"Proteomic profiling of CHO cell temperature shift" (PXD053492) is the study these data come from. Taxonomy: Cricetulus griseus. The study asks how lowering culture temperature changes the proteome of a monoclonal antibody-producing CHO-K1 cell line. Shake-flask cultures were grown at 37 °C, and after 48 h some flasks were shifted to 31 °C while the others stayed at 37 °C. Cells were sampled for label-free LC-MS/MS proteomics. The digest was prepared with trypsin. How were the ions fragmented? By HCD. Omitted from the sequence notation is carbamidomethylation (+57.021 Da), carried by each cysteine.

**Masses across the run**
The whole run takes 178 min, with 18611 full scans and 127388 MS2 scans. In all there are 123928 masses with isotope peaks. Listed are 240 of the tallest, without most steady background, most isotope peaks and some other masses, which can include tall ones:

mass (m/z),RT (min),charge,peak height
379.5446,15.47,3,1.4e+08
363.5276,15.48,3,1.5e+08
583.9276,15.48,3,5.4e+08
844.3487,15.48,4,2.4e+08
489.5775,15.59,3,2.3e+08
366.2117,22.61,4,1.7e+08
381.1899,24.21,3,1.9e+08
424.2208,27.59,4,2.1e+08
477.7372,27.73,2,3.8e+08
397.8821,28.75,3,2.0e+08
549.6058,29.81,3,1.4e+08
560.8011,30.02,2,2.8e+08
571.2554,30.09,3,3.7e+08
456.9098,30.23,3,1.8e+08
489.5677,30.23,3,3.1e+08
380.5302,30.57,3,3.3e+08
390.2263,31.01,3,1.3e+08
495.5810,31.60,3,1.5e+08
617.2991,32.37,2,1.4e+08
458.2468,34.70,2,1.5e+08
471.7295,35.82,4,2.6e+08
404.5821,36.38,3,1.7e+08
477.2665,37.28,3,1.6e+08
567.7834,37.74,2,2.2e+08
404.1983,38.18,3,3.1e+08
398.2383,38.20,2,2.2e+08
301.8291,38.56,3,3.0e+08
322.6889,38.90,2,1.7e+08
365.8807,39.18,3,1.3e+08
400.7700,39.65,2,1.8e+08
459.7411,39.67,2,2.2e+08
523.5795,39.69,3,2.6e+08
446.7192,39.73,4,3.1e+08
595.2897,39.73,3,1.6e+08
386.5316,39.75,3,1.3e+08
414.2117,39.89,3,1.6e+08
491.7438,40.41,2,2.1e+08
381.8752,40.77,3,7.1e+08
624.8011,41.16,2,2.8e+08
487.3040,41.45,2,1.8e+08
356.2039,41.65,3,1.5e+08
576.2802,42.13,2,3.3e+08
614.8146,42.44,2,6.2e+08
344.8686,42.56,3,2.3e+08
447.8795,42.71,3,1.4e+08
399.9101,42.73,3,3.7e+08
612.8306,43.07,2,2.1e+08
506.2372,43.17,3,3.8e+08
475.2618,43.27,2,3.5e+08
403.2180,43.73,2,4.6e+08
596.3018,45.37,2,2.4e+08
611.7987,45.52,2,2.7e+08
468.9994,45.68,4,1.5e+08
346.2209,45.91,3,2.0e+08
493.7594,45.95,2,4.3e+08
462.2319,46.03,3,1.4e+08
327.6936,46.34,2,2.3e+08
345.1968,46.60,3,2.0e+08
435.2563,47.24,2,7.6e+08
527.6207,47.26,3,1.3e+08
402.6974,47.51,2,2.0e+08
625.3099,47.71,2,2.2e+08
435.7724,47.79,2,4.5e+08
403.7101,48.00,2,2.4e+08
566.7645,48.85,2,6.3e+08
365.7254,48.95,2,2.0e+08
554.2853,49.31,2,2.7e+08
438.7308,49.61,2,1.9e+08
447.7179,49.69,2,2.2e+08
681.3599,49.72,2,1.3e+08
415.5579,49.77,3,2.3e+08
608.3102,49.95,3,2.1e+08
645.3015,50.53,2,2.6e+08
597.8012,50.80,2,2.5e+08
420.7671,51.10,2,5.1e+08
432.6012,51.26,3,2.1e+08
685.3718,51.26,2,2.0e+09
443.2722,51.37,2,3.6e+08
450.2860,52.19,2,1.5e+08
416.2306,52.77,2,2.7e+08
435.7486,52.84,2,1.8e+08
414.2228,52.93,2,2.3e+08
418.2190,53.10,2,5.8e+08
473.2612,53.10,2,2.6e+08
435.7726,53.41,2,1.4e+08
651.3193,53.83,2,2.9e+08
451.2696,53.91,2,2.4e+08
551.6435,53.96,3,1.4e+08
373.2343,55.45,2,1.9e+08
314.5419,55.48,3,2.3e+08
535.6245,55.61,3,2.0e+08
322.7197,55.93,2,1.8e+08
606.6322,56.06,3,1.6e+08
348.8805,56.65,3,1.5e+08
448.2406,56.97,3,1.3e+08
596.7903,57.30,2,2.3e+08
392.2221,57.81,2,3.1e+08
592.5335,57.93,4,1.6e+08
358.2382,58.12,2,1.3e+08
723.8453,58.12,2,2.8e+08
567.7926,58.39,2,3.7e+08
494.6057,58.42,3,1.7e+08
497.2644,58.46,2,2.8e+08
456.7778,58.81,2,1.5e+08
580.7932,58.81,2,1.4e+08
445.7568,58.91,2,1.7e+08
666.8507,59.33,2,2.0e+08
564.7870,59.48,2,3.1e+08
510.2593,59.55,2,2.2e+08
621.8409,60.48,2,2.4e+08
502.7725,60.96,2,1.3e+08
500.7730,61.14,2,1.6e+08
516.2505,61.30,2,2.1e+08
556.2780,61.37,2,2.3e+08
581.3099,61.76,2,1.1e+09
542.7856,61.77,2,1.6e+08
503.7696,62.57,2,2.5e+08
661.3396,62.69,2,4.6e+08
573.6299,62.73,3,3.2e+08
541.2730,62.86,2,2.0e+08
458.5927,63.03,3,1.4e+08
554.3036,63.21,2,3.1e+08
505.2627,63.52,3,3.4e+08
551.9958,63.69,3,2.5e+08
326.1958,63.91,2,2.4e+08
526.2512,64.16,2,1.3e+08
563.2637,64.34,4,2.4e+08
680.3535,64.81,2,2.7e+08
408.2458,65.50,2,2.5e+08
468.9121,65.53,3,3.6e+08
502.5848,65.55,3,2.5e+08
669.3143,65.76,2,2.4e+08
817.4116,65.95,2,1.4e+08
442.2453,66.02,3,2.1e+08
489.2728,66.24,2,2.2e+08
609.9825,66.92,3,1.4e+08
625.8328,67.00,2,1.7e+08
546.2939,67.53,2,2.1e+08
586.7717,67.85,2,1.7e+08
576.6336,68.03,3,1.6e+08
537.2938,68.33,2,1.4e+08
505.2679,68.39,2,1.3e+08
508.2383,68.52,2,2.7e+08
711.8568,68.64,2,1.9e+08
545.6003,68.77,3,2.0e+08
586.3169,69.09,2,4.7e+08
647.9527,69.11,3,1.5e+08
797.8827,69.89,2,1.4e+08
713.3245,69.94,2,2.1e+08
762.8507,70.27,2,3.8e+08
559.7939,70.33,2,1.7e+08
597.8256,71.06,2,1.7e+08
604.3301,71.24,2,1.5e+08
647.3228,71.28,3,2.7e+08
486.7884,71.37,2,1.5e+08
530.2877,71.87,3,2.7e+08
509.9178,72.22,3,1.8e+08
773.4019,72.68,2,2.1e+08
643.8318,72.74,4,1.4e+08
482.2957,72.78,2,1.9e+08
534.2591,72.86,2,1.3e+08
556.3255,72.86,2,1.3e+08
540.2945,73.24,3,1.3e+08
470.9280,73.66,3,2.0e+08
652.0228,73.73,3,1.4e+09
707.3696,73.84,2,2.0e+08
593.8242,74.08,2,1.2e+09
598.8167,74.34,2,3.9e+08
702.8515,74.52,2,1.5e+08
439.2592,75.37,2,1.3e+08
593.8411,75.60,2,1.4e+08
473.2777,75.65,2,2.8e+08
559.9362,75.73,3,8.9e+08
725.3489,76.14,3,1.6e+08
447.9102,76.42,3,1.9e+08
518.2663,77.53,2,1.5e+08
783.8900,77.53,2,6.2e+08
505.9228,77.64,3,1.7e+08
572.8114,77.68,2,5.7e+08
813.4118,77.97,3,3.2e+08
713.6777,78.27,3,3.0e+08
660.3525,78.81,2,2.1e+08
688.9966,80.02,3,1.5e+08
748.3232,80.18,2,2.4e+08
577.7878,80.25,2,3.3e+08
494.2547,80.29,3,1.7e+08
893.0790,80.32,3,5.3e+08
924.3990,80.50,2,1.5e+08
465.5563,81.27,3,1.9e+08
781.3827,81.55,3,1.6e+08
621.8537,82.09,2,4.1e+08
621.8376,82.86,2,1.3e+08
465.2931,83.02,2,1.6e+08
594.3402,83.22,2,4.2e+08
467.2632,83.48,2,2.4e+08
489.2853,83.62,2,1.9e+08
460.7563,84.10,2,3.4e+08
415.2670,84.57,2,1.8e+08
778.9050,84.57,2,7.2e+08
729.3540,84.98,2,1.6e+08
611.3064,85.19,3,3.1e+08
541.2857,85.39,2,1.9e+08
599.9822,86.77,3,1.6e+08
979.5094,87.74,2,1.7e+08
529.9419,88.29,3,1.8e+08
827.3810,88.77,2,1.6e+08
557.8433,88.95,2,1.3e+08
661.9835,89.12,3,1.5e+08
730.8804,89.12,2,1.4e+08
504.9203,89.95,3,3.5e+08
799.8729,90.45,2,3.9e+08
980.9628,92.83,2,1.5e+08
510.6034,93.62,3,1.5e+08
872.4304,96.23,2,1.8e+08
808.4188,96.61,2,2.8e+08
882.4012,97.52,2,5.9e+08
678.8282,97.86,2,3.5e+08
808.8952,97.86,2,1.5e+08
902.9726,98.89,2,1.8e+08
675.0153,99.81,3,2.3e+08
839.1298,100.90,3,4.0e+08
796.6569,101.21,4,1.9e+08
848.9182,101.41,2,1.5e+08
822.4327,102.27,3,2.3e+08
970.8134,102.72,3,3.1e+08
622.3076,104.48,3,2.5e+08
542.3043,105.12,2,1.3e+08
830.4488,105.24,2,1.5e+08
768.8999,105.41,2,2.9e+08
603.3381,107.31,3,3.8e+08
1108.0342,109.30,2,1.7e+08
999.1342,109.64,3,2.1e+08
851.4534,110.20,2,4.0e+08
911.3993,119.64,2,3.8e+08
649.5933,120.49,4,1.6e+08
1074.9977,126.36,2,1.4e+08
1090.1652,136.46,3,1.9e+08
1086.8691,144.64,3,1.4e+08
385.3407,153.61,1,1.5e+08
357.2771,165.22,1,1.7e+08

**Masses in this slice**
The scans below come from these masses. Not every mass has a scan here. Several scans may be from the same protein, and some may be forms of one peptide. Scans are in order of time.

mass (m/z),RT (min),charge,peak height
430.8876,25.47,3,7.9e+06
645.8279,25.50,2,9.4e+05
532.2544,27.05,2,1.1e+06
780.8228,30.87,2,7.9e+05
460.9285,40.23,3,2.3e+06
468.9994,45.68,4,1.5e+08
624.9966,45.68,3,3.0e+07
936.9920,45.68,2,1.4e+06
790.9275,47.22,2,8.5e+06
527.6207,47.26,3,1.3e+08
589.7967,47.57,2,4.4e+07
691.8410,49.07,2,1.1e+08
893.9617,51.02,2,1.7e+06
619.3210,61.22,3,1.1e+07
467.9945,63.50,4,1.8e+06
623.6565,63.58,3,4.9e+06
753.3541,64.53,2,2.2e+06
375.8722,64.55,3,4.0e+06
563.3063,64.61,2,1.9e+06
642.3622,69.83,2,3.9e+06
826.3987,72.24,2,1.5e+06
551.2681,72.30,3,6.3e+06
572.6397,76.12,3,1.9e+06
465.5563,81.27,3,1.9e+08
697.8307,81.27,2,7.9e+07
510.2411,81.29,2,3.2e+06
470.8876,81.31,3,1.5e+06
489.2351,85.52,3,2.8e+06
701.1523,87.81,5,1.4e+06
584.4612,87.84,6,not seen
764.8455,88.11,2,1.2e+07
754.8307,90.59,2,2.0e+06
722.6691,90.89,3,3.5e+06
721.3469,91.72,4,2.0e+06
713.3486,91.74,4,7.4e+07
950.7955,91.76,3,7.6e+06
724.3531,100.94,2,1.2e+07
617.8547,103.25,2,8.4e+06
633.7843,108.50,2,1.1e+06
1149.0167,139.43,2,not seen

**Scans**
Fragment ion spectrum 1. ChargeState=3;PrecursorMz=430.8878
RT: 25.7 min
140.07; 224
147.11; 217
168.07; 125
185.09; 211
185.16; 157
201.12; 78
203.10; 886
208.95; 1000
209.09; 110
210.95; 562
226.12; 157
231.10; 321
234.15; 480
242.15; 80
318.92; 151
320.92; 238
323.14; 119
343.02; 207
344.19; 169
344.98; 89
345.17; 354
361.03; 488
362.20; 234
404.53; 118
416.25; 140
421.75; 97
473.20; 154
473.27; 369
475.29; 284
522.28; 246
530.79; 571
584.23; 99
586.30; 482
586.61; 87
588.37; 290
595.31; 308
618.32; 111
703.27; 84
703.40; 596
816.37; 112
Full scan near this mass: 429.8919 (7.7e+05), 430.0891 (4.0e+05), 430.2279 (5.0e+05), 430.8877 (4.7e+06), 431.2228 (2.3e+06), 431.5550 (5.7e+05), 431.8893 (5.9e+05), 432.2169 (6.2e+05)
Matched peaks: 147.11: y1 +K, 234.15: y2 +S, 362.20: y3 +Q, 475.29: y4 +I, 588.37: y5 +L, 703.40: y6 +D, 416.25: y7++ +K, 473.27: y8++ +N, 530.79: y9++ +D, 595.31: y10++ +E, 231.10: b2 +TE, 816.37: b7, 344.19: y3-H2O, 345.17: y3-NH3, 522.28: y9-NH3++, 586.30: y10-H2O++, 203.10: a2, 242.15: IQ internal, 473.20: DNKD internal
Call: TEDNKDLIQSK, probability 0.99
From: Protein disulfide-isomerase (A0A8C2LPG3)

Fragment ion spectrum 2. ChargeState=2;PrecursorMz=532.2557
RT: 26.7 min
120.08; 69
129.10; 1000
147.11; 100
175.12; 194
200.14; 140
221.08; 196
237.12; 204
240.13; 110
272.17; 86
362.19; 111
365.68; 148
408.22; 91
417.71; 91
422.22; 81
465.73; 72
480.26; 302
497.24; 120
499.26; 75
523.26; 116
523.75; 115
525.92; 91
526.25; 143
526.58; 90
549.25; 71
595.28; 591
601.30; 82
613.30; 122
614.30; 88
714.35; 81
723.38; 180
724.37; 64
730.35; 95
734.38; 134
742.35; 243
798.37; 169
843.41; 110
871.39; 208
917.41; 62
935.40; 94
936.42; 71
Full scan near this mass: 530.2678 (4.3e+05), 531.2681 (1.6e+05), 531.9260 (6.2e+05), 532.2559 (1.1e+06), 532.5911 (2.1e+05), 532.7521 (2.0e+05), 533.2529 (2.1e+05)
Matched peaks: 221.08: y2 +SD, 935.40: y8, 601.30: b5, 730.35: b6 +E, 365.68: b6++, 422.22: b7++ +L, 465.73: b8++ +S, 917.41: y8-H2O, 523.26: precursor-H2O++, 523.75: precursor-NH3++, 120.08: imm(F)
Call: KTFSHELSD, probability 0.98
From: Protein disulfide-isomerase (A0A8C2LPG3)

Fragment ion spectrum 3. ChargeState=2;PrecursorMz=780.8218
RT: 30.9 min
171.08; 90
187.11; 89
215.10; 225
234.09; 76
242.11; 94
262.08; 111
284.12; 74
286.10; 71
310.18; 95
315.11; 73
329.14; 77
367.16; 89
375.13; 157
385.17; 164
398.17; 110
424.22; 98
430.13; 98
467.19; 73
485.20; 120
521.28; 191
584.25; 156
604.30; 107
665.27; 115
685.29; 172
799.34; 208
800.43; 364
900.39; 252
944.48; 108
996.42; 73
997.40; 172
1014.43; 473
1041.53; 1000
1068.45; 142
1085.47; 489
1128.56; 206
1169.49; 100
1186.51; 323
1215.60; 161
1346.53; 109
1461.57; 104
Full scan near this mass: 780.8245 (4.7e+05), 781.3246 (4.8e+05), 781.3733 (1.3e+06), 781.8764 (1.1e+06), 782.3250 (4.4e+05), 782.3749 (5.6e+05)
Matched peaks: 310.18: y2 +KY, 424.22: y3 +N, 584.25: y4 +C, 685.29: y5 +T, 799.34: y6 +N, 900.39: y7 +T, 1014.43: y8 +N, 1085.47: y9 +A, 1186.51: y10 +T, 1346.53: y11 +C, 1461.57: y12 +D, 215.10: b2 +VD, 375.13: b3 +C, 996.42: y8-H2O, 997.40: y8-NH3, 1068.45: y9-NH3, 1169.49: y10-NH3, 665.27: y11-NH3++, 187.11: a2, 234.09: CT-CO internal, 262.08: CT internal
Call: VDCTANTNTCNKY, probability 0.99
From: Protein disulfide-isomerase (A0A8C2LPG3)

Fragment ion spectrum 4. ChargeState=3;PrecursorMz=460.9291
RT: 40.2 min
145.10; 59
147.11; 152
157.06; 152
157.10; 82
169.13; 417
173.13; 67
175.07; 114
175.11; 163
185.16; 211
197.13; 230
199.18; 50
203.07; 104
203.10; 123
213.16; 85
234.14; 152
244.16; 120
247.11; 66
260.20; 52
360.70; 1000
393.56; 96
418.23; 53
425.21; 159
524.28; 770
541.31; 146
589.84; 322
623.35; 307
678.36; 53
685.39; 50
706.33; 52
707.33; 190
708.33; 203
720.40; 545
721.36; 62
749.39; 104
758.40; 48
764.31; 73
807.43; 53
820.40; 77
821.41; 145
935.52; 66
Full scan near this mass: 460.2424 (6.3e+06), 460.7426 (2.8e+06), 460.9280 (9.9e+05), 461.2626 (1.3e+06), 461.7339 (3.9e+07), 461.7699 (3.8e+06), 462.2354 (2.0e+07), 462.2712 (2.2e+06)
Matched peaks: 147.11: y1 +K, 244.16: y2 +P, 758.40: y6, 541.31: y9++ +PII, 589.84: y10++ +P, 393.56: y10+++, 203.10: b2 +TT, 175.11: a2
Call: TTPPIIQEEKPK, probability 0.75
From: Protein disulfide-isomerase (A0A8C2LPG3), if the peptide is right

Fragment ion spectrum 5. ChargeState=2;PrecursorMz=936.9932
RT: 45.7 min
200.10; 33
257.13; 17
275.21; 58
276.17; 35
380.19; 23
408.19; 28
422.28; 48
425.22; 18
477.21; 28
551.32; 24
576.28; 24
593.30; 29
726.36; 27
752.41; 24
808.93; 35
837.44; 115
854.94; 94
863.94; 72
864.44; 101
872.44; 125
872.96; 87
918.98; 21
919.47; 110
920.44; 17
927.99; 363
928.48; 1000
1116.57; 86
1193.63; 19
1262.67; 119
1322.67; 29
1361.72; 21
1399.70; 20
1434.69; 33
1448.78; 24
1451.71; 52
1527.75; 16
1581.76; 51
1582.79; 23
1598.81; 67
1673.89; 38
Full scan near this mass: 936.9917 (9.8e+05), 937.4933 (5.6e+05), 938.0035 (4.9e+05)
Matched peaks: 275.21: y2 +KK, 422.28: y3 +F, 551.32: y4 +E, 1262.67: y10, 1361.72: y11 +V, 1448.78: y12 +S, 808.93: y14++ +PA, 1673.89: y15 +G, 837.44: y15++, 872.96: y16++ +A, 200.10: b2 +QA, 257.13: b3 +G, 425.22: b5 +PA, 1193.63: b12, 1322.67: b13 +E, 1451.71: b14 +E, 726.36: b14++, 1598.81: b15 +F, 863.94: b16++ +K, 864.44: y16-NH3++, 408.19: b5-NH3, 593.30: b7-H2O, 1434.69: b14-NH3, 1581.76: b15-NH3, 854.94: b16-H2O++, 927.99: precursor-H2O++, 928.48: precursor-NH3++, 276.17: FK internal
Call: QAGPASVPLRSEEEFKK, probability 0.99
From: Protein disulfide-isomerase (A0A8C2LPG3)

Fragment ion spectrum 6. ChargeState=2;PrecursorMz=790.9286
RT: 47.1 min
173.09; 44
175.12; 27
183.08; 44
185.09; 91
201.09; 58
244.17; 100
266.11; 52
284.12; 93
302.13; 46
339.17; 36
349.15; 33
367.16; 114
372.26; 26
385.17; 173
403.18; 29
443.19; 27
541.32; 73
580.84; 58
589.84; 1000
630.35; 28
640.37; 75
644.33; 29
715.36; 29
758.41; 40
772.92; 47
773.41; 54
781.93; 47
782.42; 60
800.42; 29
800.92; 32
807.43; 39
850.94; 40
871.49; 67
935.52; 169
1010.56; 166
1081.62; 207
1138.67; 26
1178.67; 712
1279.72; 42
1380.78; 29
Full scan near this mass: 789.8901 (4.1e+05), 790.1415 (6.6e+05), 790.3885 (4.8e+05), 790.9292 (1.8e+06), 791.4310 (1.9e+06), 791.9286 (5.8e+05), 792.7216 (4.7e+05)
Matched peaks: 244.17: y2 +PK, 372.26: y3 +K, 630.35: y5 +EE, 871.49: y7 +IQ, 1081.62: y9 +PI, 541.32: y9++, 1178.67: y10 +P, 589.84: y10++, 1279.72: y11 +T, 640.37: y11++, 1380.78: y12 +T, 201.09: b2 +EA, 302.13: b3 +T, 403.18: b4 +T, 580.84: y10-H2O++, 183.08: b2-H2O, 284.12: b3-H2O, 385.17: b4-H2O, 173.09: a2, 781.93: precursor-H2O++, 782.42: precursor-NH3++
Call: EATTPPIIQEEKPK, probability 0.99
From: Protein disulfide-isomerase (A0A8C2LPG3)

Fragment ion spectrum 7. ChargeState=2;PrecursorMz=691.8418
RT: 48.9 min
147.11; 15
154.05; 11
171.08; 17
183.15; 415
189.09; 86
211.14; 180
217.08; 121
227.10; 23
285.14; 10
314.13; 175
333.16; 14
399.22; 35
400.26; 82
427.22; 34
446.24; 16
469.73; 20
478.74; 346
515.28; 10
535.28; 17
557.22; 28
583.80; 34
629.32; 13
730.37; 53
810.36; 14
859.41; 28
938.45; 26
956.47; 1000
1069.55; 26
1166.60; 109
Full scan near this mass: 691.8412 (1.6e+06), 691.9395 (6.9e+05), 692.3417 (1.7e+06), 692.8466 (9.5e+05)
Matched peaks: 147.11: y1 +K, 400.26: y4 +GPV, 515.28: y5 +D, 629.32: y6 +N, 730.37: y7 +T, 859.41: y8 +E, 956.47: y9 +P, 478.74: y9++, 1069.55: y10 +I, 535.28: y10++, 1166.60: y11 +P, 583.80: y11++, 217.08: b2 +SE, 314.13: b3 +P, 427.22: b4 +I, 938.45: y9-H2O, 469.73: y9-H2O++, 189.09: a2, 399.22: a4, 183.15: PI-CO internal, 211.14: PI internal, 227.10: EP internal, 557.22: PETND internal
Call: SEPIPETNDGPVK, probability 0.99
From: Protein disulfide-isomerase (A0A8C2LPG3)

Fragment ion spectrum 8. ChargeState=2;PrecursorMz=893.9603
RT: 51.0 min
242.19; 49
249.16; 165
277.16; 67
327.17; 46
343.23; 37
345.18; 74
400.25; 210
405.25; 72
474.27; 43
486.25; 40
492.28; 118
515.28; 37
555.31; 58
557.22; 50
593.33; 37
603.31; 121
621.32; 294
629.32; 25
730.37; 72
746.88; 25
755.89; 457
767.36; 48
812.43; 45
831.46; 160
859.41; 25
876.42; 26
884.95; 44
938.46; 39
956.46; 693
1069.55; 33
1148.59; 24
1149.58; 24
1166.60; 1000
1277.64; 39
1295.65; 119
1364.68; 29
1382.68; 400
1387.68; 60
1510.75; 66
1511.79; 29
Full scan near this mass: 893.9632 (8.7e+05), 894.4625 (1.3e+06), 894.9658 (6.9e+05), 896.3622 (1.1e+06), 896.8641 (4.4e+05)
Compared with scan 7, the neutral mass is about 404.24 Da heavier. Recurring here: scan 7's y4, y5, y6, y7, y8, y9, y10 and y11. Moved by the same mass: that scan's b2 to 621.32 (b5 here), b4 to 831.46 (b7 here).
Matched peaks: 343.23: y3 +PVK, 400.25: y4 +G, 515.28: y5 +D, 629.32: y6 +N, 730.37: y7 +T, 859.41: y8 +E, 956.46: y9 +P, 1069.55: y10 +I, 1166.60: y11 +P, 1295.65: y12 +E, 1382.68: y13 +S, 1510.75: y14 +K, 755.89: y14++, 812.43: y15++ +L, 277.16: b2 +YL, 405.25: b3 +K, 492.28: b4 +S, 621.32: b5 +E, 831.46: b7 +PI, 1387.68: b12, 938.46: y9-H2O, 1148.59: y11-H2O, 1149.58: y11-NH3, 1277.64: y12-H2O, 1364.68: y13-H2O, 746.88: y14-H2O++, 474.27: b4-H2O, 603.31: b5-H2O, 249.16: a2, 593.33: a5, 884.95: precursor-H2O++, 242.19: LK internal, 327.17: KSE-H2O internal, 345.18: KSE internal, 557.22: PETND internal
Call: YLKSEPIPETNDGPVK, probability 0.99
From: Protein disulfide-isomerase (A0A8C2LPG3)

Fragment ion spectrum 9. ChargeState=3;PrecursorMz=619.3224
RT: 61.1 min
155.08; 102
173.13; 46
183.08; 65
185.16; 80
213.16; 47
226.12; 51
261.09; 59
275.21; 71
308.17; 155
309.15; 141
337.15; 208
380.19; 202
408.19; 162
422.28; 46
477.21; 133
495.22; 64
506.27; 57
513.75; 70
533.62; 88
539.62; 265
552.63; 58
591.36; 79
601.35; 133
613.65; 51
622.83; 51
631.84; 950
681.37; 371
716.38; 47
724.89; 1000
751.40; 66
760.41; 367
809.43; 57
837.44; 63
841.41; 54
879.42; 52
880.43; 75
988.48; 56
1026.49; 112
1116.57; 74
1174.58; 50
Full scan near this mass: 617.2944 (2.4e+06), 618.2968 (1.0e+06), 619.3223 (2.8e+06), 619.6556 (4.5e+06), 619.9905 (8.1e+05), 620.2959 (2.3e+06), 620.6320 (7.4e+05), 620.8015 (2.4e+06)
Compared with scan 5, the neutral mass is about 17.03 Da lighter. Recurring here: scan 5's y2, y3 and y15++. Moved by the same mass: that scan's b2 to 183.08, b5 to 408.19.
Matched peaks: 275.21: y2 +KK, 422.28: y3 +F, 631.84: y10++, 681.37: y11++ +V, 724.89: y12++ +S, 760.41: y13++ +A, 539.62: y14+++ +P, 837.44: y15++ +G, 183.08: b2 +[Gln->pyro-Glu]-QA, 337.15: b4 +GP, 408.19: b5 +A, 495.22: b6 +S, 622.83: y10-H2O++, 716.38: y12-NH3++, 751.40: y13-H2O++, 477.21: b6-H2O, 155.08: a2, 309.15: a4, 380.19: a5, 226.12: AGP internal
Call: [Gln->pyro-Glu]-QAGPASVPLRSEEEFKK, probability 0.90
From: Protein disulfide-isomerase (A0A8C2LPG3)

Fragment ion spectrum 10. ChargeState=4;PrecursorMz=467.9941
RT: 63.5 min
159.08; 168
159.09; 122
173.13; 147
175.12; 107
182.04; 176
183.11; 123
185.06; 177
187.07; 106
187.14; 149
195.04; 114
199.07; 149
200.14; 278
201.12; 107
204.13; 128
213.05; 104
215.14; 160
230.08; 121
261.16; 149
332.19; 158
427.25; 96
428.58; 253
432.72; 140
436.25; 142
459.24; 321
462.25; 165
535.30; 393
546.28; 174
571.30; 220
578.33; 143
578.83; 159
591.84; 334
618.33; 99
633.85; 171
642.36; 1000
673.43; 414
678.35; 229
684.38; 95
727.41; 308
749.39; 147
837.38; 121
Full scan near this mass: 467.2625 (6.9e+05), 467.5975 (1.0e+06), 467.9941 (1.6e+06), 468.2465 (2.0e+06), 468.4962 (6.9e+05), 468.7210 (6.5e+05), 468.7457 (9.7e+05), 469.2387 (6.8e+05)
Matched peaks: 261.16: y2 +NK, 332.19: y3 +A, 535.30: y9++, 591.84: y10++ +L, 642.36: y11++ +T, 428.58: y11+++, 727.41: y13++ +GI, 230.08: b2 +DN, 749.39: y7-NH3, 633.85: y11-NH3++, 213.05: b2-NH3
Call: DNGEGITLFRPSHLANK, probability 0.90
From: Protein disulfide-isomerase (A0A8C2LPG3)

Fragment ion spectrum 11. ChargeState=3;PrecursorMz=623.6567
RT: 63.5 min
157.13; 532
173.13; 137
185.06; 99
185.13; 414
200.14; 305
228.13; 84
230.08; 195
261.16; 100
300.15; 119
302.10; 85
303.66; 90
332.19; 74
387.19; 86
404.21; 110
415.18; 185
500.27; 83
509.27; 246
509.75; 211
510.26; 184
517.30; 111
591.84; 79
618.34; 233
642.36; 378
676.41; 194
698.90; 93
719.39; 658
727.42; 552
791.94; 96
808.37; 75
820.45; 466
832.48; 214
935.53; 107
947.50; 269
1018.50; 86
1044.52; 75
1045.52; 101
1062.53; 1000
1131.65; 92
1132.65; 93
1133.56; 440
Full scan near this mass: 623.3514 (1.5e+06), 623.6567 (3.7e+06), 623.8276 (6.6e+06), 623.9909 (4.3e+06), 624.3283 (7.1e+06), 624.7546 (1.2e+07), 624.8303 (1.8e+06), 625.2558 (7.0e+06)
Same neutral mass as scan 10, at another charge and at about the same time. Recurring here: that scan's b2, y2, y3, y10++, y11++ and y13++.
Matched peaks: 261.16: y2 +NK, 332.19: y3 +A, 591.84: y10++, 642.36: y11++ +T, 698.90: y12++ +I, 727.42: y13++ +G, 791.94: y14++ +E, 820.45: y15++ +G, 230.08: b2 +DN, 300.15: EGI internal
Call: DNGEGITLFRPSHLANK, probability 0.99
From: Protein disulfide-isomerase (A0A8C2LPG3)

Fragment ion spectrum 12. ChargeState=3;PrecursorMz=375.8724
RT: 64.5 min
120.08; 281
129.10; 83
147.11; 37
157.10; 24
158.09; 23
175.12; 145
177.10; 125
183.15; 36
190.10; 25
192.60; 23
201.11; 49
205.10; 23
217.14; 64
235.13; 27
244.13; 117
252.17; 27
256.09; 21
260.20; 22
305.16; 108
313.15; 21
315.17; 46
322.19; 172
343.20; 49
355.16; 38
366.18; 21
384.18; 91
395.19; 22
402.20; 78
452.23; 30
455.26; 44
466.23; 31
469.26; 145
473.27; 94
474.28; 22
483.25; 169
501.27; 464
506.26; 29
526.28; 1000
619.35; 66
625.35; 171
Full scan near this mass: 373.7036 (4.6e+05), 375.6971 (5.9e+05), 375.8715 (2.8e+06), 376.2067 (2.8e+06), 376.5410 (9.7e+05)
Matched peaks: 175.12: y1 +R, 322.19: y2 +F, 469.26: y3 +F, 235.13: y3++, 526.28: y4 +G, 625.35: y5 +V, 244.13: b2 +KD, 315.17: b3 +A, 402.20: b4 +S, 501.27: b5 +V, 158.09: y1-NH3, 305.16: y2-NH3, 452.23: y3-NH3, 384.18: b4-H2O, 192.60: b4-H2O++, 483.25: b5-H2O, 473.27: a5, 129.10: VG-CO internal, 157.10: VG internal, 177.10: GF-CO internal, 205.10: GF internal, 343.20: SVVG internal, 120.08: imm(F)
Call: KDASVVGFFR, probability 0.99
From: Protein disulfide-isomerase (A0A8C2LPG3)

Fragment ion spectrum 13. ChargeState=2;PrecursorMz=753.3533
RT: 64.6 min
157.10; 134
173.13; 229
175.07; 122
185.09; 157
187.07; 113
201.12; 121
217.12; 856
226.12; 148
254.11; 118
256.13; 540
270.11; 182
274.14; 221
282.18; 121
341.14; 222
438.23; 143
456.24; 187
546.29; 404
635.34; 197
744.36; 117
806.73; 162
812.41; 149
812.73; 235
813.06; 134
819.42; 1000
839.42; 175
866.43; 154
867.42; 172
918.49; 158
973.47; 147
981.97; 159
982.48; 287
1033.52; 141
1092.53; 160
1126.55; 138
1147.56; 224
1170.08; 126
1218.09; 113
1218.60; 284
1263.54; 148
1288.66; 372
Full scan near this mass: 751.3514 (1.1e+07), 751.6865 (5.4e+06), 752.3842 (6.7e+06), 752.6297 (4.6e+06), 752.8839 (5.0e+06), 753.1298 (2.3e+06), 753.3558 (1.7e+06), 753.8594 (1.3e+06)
Matched peaks: 635.34: y5, 819.42: y7 +PS, 918.49: y8 +V, 1033.52: y9 +D, 1147.56: y10 +N, 1218.60: y11 +A, 187.07: b2 +DA, 270.11: b3-H2O, 341.14: b4-H2O, 744.36: precursor-H2O++
Call: DATANDVPSPYEVK, probability 0.99
From: Protein disulfide-isomerase (A0A8C2LPG3)

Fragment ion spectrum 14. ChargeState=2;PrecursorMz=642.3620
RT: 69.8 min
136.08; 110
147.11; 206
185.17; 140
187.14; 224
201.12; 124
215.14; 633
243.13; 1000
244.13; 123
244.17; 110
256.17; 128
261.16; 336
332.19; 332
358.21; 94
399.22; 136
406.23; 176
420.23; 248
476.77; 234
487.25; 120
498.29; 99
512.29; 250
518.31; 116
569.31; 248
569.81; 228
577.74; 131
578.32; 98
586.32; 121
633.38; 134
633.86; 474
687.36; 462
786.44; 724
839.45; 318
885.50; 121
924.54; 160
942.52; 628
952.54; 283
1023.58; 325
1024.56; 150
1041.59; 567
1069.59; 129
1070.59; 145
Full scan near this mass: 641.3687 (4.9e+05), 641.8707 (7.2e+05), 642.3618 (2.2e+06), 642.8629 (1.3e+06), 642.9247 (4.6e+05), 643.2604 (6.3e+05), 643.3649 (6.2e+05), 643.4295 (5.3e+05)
Matched peaks: 147.11: y1 +K, 261.16: y2 +N, 332.19: y3 +A, 1069.59: y9, 215.14: b2 +TL, 518.31: b4 +FR, 839.45: b7 +PSH, 420.23: b7++, 952.54: b8 +L, 476.77: b8++, 1023.58: b9 +A, 512.29: b9++, 569.31: b10++ +N, 187.14: a2, 924.54: a8, 633.86: precursor-NH3++, 1070.59: y9 13C
Call: TLFRPSHLANK, probability 0.99
From: Protein disulfide-isomerase (A0A8C2LPG3)

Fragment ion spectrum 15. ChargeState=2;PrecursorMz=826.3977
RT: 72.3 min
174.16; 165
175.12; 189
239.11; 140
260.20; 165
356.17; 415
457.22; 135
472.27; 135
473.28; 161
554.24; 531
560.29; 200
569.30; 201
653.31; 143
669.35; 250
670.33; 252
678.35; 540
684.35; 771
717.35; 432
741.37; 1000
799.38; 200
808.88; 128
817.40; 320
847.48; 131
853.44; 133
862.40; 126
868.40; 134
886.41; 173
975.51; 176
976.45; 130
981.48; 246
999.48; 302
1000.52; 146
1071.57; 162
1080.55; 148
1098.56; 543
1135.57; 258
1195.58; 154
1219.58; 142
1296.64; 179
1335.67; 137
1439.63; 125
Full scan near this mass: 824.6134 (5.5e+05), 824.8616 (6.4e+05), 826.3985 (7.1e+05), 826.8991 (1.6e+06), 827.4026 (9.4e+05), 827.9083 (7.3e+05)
Matched peaks: 554.24: y4, 653.31: y5 +V, 853.44: y7 +SL, 1195.58: y10 +NVE, 1296.64: y11 +T, 717.35: y12++ +H, 356.17: b3 +FAH, 457.22: b4 +T, 670.33: b6 +NV, 799.38: b7 +E, 886.41: b8 +S, 999.48: b9 +L, 1098.56: b10 +V, 678.35: b12++ +KE, 868.40: b8-H2O, 981.48: b9-H2O, 1080.55: b10-H2O, 669.35: b12-H2O++, 817.40: precursor-H2O++, 239.11: HT internal
Call: FAHTNVESLVKEYD, probability 0.99
From: Protein disulfide-isomerase (A0A8C2LPG3)

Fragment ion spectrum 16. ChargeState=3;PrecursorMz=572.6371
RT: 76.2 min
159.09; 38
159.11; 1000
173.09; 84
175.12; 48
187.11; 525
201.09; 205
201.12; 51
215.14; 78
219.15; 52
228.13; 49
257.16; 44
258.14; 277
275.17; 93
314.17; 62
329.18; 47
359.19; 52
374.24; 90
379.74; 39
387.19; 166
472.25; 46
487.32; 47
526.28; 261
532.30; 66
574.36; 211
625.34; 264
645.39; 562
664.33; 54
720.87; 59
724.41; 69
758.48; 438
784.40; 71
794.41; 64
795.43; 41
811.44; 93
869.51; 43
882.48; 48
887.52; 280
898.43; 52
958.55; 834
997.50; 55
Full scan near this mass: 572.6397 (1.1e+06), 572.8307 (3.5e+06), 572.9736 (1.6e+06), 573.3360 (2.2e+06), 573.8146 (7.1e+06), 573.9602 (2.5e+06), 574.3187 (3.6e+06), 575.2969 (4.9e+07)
Compared with scan 12, this peptide measures about 590.29 Da heavier. The peaks in common include that scan's y1, y4 and y5.
Matched peaks: 175.12: y1 +R, 526.28: y4 +GFF, 625.34: y5 +V, 724.41: y6 +V, 811.44: y7 +S, 882.48: y8 +A, 997.50: y9 +D, 664.33: y12++ +SDK, 720.87: y13++ +I, 794.41: y14++ +F
Call: KFISDKDASVVGFFR, probability 0.90
From: Protein disulfide-isomerase (A0A8C2LPG3)
Another precursor seems to contribute: SVAEIASLVQK (2+, m/z 572.83): 187.11: b2, 258.14: b3, 275.17: y2, 374.24: y3, 387.19: b4, 487.32: y4, 574.36: y5, 645.39: y6, 758.48: y7, 887.52: y8, 958.55: y9

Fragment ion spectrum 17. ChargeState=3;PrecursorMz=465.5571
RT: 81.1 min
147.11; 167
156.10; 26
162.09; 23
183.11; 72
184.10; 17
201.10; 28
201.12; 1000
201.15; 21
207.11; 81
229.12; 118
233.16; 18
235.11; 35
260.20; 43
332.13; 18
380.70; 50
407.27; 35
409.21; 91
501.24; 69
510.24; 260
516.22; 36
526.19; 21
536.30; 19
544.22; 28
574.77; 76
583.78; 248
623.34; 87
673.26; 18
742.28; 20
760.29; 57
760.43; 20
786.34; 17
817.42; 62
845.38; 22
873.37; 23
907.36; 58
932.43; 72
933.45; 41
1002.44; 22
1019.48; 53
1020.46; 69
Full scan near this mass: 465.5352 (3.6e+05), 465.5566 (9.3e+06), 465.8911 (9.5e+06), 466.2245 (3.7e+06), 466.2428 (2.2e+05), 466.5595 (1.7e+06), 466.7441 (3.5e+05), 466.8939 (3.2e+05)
Matched peaks: 147.11: y1 +K, 260.20: y2 +L, 407.27: y3 +F, 536.30: y4 +E, 623.34: y5 +S, 380.70: y6++ +H, 817.42: y7 +G, 409.21: y7++, 1019.48: y9 +SD, 510.24: y9++, 583.78: y10++ +F, 229.12: b2 +DL, 501.24: y9-H2O++, 574.77: y10-H2O++, 201.12: a2, 207.11: FS-CO internal, 235.11: FS internal
Call: DLFSDGHSEFLK, probability 0.99
From: Protein disulfide-isomerase (A0A8C2LPG3)

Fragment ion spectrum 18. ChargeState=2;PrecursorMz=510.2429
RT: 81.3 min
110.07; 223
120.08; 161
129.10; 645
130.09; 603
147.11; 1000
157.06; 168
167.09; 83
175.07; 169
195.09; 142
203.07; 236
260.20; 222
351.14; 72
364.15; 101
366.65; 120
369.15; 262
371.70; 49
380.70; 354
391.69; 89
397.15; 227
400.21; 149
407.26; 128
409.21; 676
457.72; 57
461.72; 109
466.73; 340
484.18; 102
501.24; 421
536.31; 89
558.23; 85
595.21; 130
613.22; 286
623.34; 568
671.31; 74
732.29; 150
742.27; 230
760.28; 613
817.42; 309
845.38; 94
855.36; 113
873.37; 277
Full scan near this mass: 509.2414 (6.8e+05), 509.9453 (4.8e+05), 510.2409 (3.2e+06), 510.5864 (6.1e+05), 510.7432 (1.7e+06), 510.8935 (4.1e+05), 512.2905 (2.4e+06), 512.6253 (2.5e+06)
Relative to scan 17, the neutral mass is about 375.18 Da lighter. The two peak together, so the shorter may have broken off the longer in the ion source. Shared peaks include scan 17's y1, y2, y3, y4, y5, y6++, y7 and y7++.
Matched peaks: 147.11: y1 +K, 260.20: y2 +L, 407.26: y3 +F, 536.31: y4 +E, 623.34: y5 +S, 380.70: y6++ +H, 817.42: y7 +G, 409.21: y7++, 466.73: y8++ +D, 203.07: b2 +SD, 397.15: b4 +GH, 484.18: b5 +S, 613.22: b6 +E, 873.37: b8 +FL, 129.10: y1-H2O, 130.09: y1-NH3, 371.70: y6-H2O++, 400.21: y7-H2O++, 457.72: y8-H2O++, 595.21: b6-H2O, 742.27: b7-H2O, 855.36: b8-H2O, 175.07: a2, 369.15: a4, 845.38: a8, 501.24: precursor-H2O++, 167.09: GH-CO internal, 195.09: GH internal, 364.15: SEF internal, 110.07: imm(H), 120.08: imm(F)
Call: SDGHSEFLK, probability 0.99
From: Protein disulfide-isomerase (A0A8C2LPG3)

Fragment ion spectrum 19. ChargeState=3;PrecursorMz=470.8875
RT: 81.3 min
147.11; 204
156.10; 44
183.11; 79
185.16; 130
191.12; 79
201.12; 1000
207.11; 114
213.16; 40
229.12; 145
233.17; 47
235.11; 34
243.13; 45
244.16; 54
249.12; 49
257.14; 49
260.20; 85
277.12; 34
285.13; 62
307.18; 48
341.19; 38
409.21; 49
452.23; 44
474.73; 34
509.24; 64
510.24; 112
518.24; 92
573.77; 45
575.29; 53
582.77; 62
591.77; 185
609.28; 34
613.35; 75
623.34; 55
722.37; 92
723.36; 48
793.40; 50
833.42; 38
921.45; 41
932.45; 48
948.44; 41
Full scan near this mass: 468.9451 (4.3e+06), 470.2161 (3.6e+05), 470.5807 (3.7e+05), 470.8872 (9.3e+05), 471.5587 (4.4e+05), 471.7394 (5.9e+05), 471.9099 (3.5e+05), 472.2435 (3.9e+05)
Against scan 17, the neutral mass is about 15.99 Da heavier. Shared peaks include scan 17's b2, y1, y2 and y5. Shifted by that mass, divided by the ion's charge: scan 17's y7 to 833.42, y9++ to 518.24, y10++ to 591.77.
Matched peaks: 147.11: y1 +K, 260.20: y2 +L, 623.34: y5 +SEF, 833.42: y7 +GH[Oxidation], 948.44: y8 +D, 474.73: y8++, 518.24: y9++ +S, 591.77: y10++ +F, 229.12: b2 +DL, 509.24: y9-H2O++, 582.77: y10-H2O++, 201.12: a2, 207.11: FS-CO internal, 235.11: FS internal, 249.12: EF-CO internal, 277.12: EF internal
Call: DLFSDGH[Oxidation]SEFLK, probability 0.70
From: Protein disulfide-isomerase (A0A8C2LPG3), if the peptide is right

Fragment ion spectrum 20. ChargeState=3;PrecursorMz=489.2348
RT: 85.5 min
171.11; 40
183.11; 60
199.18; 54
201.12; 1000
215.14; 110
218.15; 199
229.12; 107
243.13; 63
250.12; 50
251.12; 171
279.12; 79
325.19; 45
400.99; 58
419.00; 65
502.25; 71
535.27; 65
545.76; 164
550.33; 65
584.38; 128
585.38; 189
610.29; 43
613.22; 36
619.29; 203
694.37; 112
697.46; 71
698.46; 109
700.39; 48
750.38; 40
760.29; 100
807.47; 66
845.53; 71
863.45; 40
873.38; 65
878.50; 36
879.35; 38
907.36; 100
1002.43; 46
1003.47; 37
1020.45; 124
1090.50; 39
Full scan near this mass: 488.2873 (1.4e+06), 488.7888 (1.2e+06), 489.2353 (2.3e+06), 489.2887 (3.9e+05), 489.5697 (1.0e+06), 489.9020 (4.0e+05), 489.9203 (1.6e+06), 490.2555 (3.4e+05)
Relative to scan 17, this peptide measures about 71.03 Da heavier. Recurring here: scan 17's b2. Shifted by that mass, divided by the ion's charge: that scan's y1 to 218.15 (y2 here), y5 to 694.37 (y6 here), y9 to 1090.50 (y10 here), y9++ to 545.76 (y10++ here), y10++ to 619.29 (y11++ here).
Matched peaks: 218.15: y2 +KA, 694.37: y6, 1003.47: y9 +DGH, 502.25: y9++, 1090.50: y10 +S, 545.76: y10++, 619.29: y11++ +F, 229.12: b2 +DL, 610.29: y11-H2O++, 201.12: a2
Call: DLFSDGHSEFLKA, probability 0.80
From: Protein disulfide-isomerase (A0A8C2LPG3), if the peptide is right

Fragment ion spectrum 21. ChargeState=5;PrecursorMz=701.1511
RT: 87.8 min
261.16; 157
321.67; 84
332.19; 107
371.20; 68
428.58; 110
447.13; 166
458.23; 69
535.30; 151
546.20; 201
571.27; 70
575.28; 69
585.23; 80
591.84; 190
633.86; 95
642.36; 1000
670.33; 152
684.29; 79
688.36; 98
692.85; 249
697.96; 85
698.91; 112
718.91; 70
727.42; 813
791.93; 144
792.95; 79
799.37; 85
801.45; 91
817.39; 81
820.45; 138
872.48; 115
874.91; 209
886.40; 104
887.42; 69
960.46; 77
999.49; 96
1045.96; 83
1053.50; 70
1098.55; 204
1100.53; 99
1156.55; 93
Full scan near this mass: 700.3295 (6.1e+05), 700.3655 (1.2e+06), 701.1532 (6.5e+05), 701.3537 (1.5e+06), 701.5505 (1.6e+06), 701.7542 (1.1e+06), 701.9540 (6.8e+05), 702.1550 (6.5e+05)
Relative to scan 11, the neutral mass is about 1632.77 Da heavier. Shared peaks include that scan's y2, y3, y10++, y11++, y12++, y13++, y14++ and y15++.
Matched peaks: 261.16: y2 +NK, 332.19: y3 +A, 535.30: y9++, 591.84: y10++ +L, 642.36: y11++ +T, 428.58: y11+++, 698.91: y12++ +I, 727.42: y13++ +G, 791.93: y14++ +E, 820.45: y15++ +G, 571.27: b5, 670.33: b6 +V, 799.37: b7 +E, 886.40: b8 +S, 999.49: b9 +L, 1098.55: b10 +V, 817.39: b14++, 874.91: b15++ +D, 960.46: b17++ +NG, 633.86: y11-NH3++, 718.91: y13-NH3++
Call: FAHTNVESLVKEYDDNGEGITLFRPSHLANK, probability 0.99
From: Protein disulfide-isomerase (A0A8C2LPG3)
Another precursor seems to contribute: QAEAMALLAEAER (2+, m/z 701.85): 575.28: y5, 688.36: y6, 801.45: y7, 872.48: y8

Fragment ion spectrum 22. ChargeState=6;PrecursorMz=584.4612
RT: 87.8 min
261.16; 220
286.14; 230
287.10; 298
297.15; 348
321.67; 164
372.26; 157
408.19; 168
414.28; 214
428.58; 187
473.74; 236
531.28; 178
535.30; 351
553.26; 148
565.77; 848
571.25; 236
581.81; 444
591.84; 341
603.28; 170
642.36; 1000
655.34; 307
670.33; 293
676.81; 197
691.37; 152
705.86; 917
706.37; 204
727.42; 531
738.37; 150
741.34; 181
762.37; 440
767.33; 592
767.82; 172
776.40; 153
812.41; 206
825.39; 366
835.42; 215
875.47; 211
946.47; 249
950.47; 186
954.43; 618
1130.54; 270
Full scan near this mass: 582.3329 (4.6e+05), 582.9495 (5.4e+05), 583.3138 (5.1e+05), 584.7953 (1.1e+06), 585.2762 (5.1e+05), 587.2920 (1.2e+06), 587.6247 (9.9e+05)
Same neutral mass as scan 21, in a different charge state and at about the same time. The peaks in common include scan 21's b6, y2, y9++, y10++, y11++, y11+++ and y13++.
Matched peaks: 261.16: y2 +NK, 535.30: y9++, 591.84: y10++ +L, 642.36: y11++ +T, 428.58: y11+++, 727.42: y13++ +GI, 571.25: b5, 286.14: b5++, 670.33: b6 +V, 553.26: b5-H2O, 287.10: DNG internal
Call: FAHTNVESLVKEYDDNGEGITLFRPSHLANK, probability 0.60
From: Protein disulfide-isomerase (A0A8C2LPG3), if the peptide is right

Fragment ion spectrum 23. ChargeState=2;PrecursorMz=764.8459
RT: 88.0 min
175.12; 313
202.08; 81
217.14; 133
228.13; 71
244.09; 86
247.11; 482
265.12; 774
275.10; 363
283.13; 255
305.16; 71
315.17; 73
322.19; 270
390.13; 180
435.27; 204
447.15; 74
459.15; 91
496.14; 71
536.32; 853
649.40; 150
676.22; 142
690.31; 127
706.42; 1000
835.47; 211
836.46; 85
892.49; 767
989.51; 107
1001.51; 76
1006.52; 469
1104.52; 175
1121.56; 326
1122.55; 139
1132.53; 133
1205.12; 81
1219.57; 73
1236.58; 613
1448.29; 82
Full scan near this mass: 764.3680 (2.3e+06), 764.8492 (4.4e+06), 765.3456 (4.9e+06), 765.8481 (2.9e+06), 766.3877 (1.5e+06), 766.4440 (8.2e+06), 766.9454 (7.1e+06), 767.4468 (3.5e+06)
Matched peaks: 175.12: y1 +R, 322.19: y2 +F, 435.27: y3 +L, 536.32: y4 +T, 649.40: y5 +I, 706.42: y6 +G, 835.47: y7 +E, 892.49: y8 +G, 1006.52: y9 +N, 1121.56: y10 +D, 1236.58: y11 +D, 305.16: y2-NH3, 989.51: y9-NH3, 1104.52: y10-NH3, 1219.57: y11-NH3, 275.10: b2-H2O, 390.13: b3-H2O, 676.22: b6-H2O, 265.12: a2
Call: EYDDNGEGITLFR, probability 0.99
From: Protein disulfide-isomerase (A0A8C2LPG3)

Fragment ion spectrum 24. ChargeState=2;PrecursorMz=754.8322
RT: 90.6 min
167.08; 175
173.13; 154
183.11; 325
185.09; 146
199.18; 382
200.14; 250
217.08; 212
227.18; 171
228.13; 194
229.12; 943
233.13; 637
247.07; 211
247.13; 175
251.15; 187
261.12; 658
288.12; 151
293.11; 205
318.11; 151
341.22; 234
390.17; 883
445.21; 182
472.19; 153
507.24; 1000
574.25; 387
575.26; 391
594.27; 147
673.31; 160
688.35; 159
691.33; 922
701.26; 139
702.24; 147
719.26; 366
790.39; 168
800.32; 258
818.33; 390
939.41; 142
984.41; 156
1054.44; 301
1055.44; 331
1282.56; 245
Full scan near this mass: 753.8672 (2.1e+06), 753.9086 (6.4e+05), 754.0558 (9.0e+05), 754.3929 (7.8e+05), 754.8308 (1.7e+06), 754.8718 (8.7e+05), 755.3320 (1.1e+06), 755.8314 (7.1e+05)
Matched peaks: 247.13: y2 +EV, 507.24: y4 +PY, 594.27: y5 +S, 691.33: y6 +P, 790.39: y7 +V, 247.07: b2 +MD, 318.11: b3 +A, 719.26: b7, 818.33: b8 +V, 229.12: y2-H2O, 673.31: y6-H2O, 472.19: b5-H2O, 701.26: b7-H2O, 702.24: b7-NH3, 800.32: b8-H2O, 984.41: b10-H2O, 167.08: PS-H2O internal, 185.09: PS internal, 233.13: PY-CO internal, 261.12: PY internal, 288.12: DAT internal, 293.11: YE internal, 390.17: PYE internal, 445.21: PSPY internal, 574.25: PSPYE internal
Call: MDATANDVPSPYEV, probability 0.99
From: Protein disulfide-isomerase (A0A8C2LPG3)

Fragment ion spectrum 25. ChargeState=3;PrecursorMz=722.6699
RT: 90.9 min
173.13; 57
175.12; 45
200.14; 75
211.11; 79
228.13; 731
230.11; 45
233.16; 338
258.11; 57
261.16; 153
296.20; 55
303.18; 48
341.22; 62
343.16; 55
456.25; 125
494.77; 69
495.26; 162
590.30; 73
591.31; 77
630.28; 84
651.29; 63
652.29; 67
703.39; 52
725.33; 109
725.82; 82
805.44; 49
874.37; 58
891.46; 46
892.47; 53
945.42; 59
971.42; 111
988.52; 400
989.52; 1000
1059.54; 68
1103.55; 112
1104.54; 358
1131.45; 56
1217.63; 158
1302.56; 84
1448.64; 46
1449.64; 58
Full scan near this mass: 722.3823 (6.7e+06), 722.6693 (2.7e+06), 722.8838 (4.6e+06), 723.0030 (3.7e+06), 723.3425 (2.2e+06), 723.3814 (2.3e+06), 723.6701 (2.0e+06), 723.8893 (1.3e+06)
Matched peaks: 874.37: y7, 971.42: y8 +P, 1131.45: y9 +C, 651.29: y11++ +GI, 1448.64: y12 +F, 261.16: b2 +FI, 233.16: a2, 1449.64: y12 13C
Call: FIQESIFGICPHMTEDNK, probability 0.90
From: Protein disulfide-isomerase (A0A8C2LPG3)
Another precursor seems to contribute: LNIDPSTITWQR (2+, m/z 722.38): 175.12: y1, 228.13: b2, 303.18: y2, 341.22: b3, 456.25: b4, 590.30: y4, 703.39: y5, 988.52: y8, 1103.55: y9

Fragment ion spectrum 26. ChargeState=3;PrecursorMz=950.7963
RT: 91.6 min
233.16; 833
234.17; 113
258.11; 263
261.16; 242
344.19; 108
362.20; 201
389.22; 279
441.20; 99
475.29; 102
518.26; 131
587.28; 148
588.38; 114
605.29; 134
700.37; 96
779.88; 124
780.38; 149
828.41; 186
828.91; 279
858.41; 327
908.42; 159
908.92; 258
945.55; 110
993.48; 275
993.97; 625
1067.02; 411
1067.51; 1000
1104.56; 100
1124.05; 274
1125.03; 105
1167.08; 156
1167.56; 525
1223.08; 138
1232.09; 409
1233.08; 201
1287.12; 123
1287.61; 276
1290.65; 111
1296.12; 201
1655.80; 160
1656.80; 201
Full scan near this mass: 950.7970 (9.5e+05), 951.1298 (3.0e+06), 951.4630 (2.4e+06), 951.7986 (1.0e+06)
Against scan 25, the neutral mass is about 684.38 Da heavier. The peaks in common include that scan's b2. Moved by the same mass, divided by the ion's charge: that scan's y8 to 1655.80 (y14 here), y11++ to 993.48 (y17++ here).
Matched peaks: 362.20: y3 +QSK, 475.29: y4 +I, 945.55: y8, 1290.65: y11 +TED, 779.88: y13++ +HM, 1655.80: y14 +P, 828.41: y14++, 908.42: y15++ +C, 993.48: y17++ +GI, 1167.08: y20++ +SIF, 261.16: b2 +FI, 389.22: b3 +Q, 518.26: b4 +E, 605.29: b5 +S, 344.19: y3-H2O, 1223.08: y21-NH3++, 587.28: b5-H2O, 700.37: b6-H2O, 233.16: a2, 258.11: QE internal, 234.17: a2 13C, 780.38: y13++ 13C, 828.91: y14++ 13C, 908.92: y15++ 13C, 993.97: y17++ 13C, 1656.80: y14 13C
Call: FIQESIFGICPHMTEDNKDLIQSK, probability 0.99
From: Protein disulfide-isomerase (A0A8C2LPG3)

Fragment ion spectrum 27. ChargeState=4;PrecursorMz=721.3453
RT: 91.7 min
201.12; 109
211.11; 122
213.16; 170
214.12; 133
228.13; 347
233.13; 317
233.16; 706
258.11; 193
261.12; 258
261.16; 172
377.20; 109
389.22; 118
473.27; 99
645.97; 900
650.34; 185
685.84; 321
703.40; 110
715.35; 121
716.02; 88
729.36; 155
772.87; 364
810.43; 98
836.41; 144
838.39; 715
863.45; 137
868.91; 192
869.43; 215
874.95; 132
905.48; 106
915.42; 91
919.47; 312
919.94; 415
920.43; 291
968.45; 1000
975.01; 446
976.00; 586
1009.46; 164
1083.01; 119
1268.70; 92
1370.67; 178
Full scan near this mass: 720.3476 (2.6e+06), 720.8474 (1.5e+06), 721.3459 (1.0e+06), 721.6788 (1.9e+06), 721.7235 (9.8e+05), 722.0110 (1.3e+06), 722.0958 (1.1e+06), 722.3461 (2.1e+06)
Matched peaks: 703.40: y6, 473.27: y8++ +NK, 1083.01: y18++, 261.16: b2 +FI, 389.22: b3 +Q, 715.35: b12++, 915.42: y15-H2O++, 233.16: a2
Call: FIQESIFGICPHM[Dioxidation]TEDNKDLIQSK, probability 0.35
From: Protein disulfide-isomerase (A0A8C2LPG3), if the peptide is right

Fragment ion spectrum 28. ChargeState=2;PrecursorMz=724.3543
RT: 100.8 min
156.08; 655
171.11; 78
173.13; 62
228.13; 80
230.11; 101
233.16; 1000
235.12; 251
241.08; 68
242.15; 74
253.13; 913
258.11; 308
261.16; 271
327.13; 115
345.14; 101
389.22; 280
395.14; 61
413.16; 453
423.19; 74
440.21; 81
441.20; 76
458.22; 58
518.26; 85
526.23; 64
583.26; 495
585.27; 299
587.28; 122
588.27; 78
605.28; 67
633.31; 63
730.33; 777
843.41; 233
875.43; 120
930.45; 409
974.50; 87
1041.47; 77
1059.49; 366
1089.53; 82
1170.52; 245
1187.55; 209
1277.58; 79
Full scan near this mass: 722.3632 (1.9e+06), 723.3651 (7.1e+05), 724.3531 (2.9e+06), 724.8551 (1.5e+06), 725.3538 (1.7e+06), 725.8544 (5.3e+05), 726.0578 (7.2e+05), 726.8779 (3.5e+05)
Against scan 25, this peptide measures about 718.29 Da lighter. The peaks in common include scan 25's b2. Shifted by that mass: scan 25's y7 to 156.08 (y1 here), y8 to 253.13 (y2 here), y9 to 413.16 (y3 here).
Matched peaks: 156.08: y1 +H, 253.13: y2 +P, 413.16: y3 +C, 583.26: y5 +GI, 730.33: y6 +F, 843.41: y7 +I, 930.45: y8 +S, 1059.49: y9 +E, 1187.55: y10 +Q, 261.16: b2 +FI, 389.22: b3 +Q, 518.26: b4 +E, 605.28: b5 +S, 235.12: y2-H2O, 1041.47: y9-H2O, 1170.52: y10-NH3, 585.27: y10-H2O++, 587.28: b5-H2O, 588.27: b5-NH3, 233.16: a2, 171.11: GI internal, 230.11: QE-CO internal, 242.15: IQ internal, 258.11: QE internal, 327.13: QES-H2O internal, 345.14: QES internal, 458.22: IQES internal
Call: FIQESIFGICPH, probability 0.99
From: Protein disulfide-isomerase (A0A8C2LPG3)

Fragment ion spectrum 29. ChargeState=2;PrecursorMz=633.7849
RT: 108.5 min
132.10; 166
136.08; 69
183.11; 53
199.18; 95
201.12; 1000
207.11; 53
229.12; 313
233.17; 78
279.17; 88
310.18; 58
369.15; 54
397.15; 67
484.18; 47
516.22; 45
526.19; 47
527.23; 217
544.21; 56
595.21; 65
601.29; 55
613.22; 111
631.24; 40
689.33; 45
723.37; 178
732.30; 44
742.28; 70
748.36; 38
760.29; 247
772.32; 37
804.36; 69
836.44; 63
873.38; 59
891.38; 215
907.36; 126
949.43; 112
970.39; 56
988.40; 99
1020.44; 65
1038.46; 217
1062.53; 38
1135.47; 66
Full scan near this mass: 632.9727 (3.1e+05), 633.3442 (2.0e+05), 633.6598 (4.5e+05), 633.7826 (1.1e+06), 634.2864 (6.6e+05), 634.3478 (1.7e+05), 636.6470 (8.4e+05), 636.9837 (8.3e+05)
Against scan 17, the neutral mass is about 128.09 Da lighter. Shared peaks include scan 17's b2. Shifted by that mass: that scan's y2 to 132.10 (y1 here), y3 to 279.17 (y2 here), y7 to 689.33 (y6 here), y9 to 891.38 (y8 here).
Matched peaks: 132.10: y1 +L, 279.17: y2 +F, 689.33: y6, 804.36: y7 +D, 891.38: y8 +S, 1038.46: y9 +F, 229.12: b2 +DL, 772.32: b7, 988.40: b9 +SE, 1135.47: b10 +F, 873.38: y8-H2O, 1020.44: y9-H2O, 970.39: b9-H2O, 201.12: a2, 397.15: SDGH internal
Call: DLFSDGHSEFL, probability 0.99
From: Protein disulfide-isomerase (A0A8C2LPG3)

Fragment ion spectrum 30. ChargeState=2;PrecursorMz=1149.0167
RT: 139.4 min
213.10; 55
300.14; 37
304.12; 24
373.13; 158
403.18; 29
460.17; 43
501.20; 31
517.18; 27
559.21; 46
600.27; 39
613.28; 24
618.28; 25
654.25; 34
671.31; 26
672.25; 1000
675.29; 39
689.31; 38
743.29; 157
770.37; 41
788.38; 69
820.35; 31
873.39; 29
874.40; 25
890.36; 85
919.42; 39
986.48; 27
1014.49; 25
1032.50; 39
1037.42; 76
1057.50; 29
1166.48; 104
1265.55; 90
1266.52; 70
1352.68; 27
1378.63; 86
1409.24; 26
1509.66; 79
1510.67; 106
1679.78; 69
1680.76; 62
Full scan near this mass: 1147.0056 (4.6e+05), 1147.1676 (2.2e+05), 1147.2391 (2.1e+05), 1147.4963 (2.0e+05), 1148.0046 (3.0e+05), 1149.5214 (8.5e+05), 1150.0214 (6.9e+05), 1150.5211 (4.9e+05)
Matched peaks: 213.10: y2 +GH, 373.13: y3 +C, 559.21: y4 +W, 672.25: y5 +P[Oxidation], 743.29: y6 +A, 890.36: y7 +F, 1037.42: y8 +F, 1166.48: y9 +E, 1265.55: y10 +V, 1378.63: y11 +L, 1509.66: y12 +M, 1679.78: y14 +GL, 403.18: b4, 618.28: b7 +GSA, 675.29: b8 +G, 788.38: b9 +L, 919.42: b10 +M, 1032.50: b11 +L, 600.27: b7-H2O, 770.37: b9-H2O, 1014.49: b11-H2O, 300.14: P[Oxidation]W internal, 304.12: SDT internal, 460.17: P[Oxidation]WC internal, 517.18: P[Oxidation]WCG internal, 1510.67: y12 13C
Call: VSDTGSAGLMLVEFFAP[Oxidation]WCGH, probability 0.70 / VSDTGSAGLMLVEFFAPW[Oxidation]CGH, probability 0.25
From: Protein disulfide-isomerase (A0A8C2LPG3)

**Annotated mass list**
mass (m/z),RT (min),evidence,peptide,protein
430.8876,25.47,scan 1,TEDNKDLIQSK,Protein disulfide-isomerase (A0A8C2LPG3)
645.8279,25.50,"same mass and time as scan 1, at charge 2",TEDNKDLIQSK,Protein disulfide-isomerase (A0A8C2LPG3)
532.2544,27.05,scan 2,KTFSHELSD,Protein disulfide-isomerase (A0A8C2LPG3)
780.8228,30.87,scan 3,VDCTANTNTCNKY,Protein disulfide-isomerase (A0A8C2LPG3)
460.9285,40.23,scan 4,TTPPIIQEEKPK (uncertain),"Protein disulfide-isomerase (A0A8C2LPG3), if the peptide is right"
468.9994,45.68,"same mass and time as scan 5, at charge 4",QAGPASVPLRSEEEFKK,Protein disulfide-isomerase (A0A8C2LPG3)
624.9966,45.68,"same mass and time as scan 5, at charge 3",QAGPASVPLRSEEEFKK,Protein disulfide-isomerase (A0A8C2LPG3)
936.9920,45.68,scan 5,QAGPASVPLRSEEEFKK,Protein disulfide-isomerase (A0A8C2LPG3)
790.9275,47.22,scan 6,EATTPPIIQEEKPK,Protein disulfide-isomerase (A0A8C2LPG3)
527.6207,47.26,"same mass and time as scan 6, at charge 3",EATTPPIIQEEKPK,Protein disulfide-isomerase (A0A8C2LPG3)
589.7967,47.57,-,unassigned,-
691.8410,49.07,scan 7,SEPIPETNDGPVK,Protein disulfide-isomerase (A0A8C2LPG3)
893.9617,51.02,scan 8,YLKSEPIPETNDGPVK,Protein disulfide-isomerase (A0A8C2LPG3)
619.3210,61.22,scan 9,[Gln->pyro-Glu]-QAGPASVPLRSEEEFKK,Protein disulfide-isomerase (A0A8C2LPG3)
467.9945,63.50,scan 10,DNGEGITLFRPSHLANK,Protein disulfide-isomerase (A0A8C2LPG3)
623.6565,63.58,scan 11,DNGEGITLFRPSHLANK,Protein disulfide-isomerase (A0A8C2LPG3)
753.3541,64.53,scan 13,DATANDVPSPYEVK,Protein disulfide-isomerase (A0A8C2LPG3)
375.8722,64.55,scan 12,KDASVVGFFR,Protein disulfide-isomerase (A0A8C2LPG3)
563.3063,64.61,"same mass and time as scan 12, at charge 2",KDASVVGFFR,Protein disulfide-isomerase (A0A8C2LPG3)
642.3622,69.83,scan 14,TLFRPSHLANK,Protein disulfide-isomerase (A0A8C2LPG3)
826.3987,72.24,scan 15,FAHTNVESLVKEYD,Protein disulfide-isomerase (A0A8C2LPG3)
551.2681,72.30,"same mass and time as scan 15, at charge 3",FAHTNVESLVKEYD,Protein disulfide-isomerase (A0A8C2LPG3)
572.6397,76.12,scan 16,KFISDKDASVVGFFR,Protein disulfide-isomerase (A0A8C2LPG3)
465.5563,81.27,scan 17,DLFSDGHSEFLK,Protein disulfide-isomerase (A0A8C2LPG3)
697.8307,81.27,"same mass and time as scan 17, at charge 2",DLFSDGHSEFLK,Protein disulfide-isomerase (A0A8C2LPG3)
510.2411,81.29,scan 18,SDGHSEFLK,Protein disulfide-isomerase (A0A8C2LPG3)
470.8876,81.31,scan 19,DLFSDGH[Oxidation]SEFLK (uncertain),"Protein disulfide-isomerase (A0A8C2LPG3), if the peptide is right"
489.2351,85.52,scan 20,DLFSDGHSEFLKA (uncertain),"Protein disulfide-isomerase (A0A8C2LPG3), if the peptide is right"
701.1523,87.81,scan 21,FAHTNVESLVKEYDDNGEGITLFRPSHLANK,Protein disulfide-isomerase (A0A8C2LPG3)
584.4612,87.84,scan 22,FAHTNVESLVKEYDDNGEGITLFRPSHLANK (uncertain),"Protein disulfide-isomerase (A0A8C2LPG3), if the peptide is right"
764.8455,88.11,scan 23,EYDDNGEGITLFR,Protein disulfide-isomerase (A0A8C2LPG3)
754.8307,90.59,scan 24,MDATANDVPSPYEV,Protein disulfide-isomerase (A0A8C2LPG3)
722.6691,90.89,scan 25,FIQESIFGICPHMTEDNK,Protein disulfide-isomerase (A0A8C2LPG3)
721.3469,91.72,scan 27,FIQESIFGICPHM[Dioxidation]TEDNKDLIQSK (only a guess),"Protein disulfide-isomerase (A0A8C2LPG3), if the peptide is right"
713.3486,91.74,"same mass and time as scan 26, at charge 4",FIQESIFGICPHMTEDNKDLIQSK,Protein disulfide-isomerase (A0A8C2LPG3)
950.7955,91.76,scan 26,FIQESIFGICPHMTEDNKDLIQSK,Protein disulfide-isomerase (A0A8C2LPG3)
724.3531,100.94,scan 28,FIQESIFGICPH,Protein disulfide-isomerase (A0A8C2LPG3)
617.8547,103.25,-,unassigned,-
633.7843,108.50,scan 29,DLFSDGHSEFL,Protein disulfide-isomerase (A0A8C2LPG3)
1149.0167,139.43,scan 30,VSDTGSAGLMLVEFFAP[Oxidation]WCGH (site uncertain),Protein disulfide-isomerase (A0A8C2LPG3)

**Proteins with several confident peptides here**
- Scans 1, 2, 3, 5, 6, 7, 8, 9, 10, 11, 12, 13, 14, 15, 16, 17, 18, 21, 23, 24, 25, 26, 28, 29 and 30: 23 peptides of Protein disulfide-isomerase (A0A8C2LPG3). These scans cover residues 39-59, 83-95, 131-173, 184-214, 235-258, 305-313, 364-379, 434-448 and 483-496 of its 505 residues. Scans 4, 19, 20, 22 and 27 may belong here too.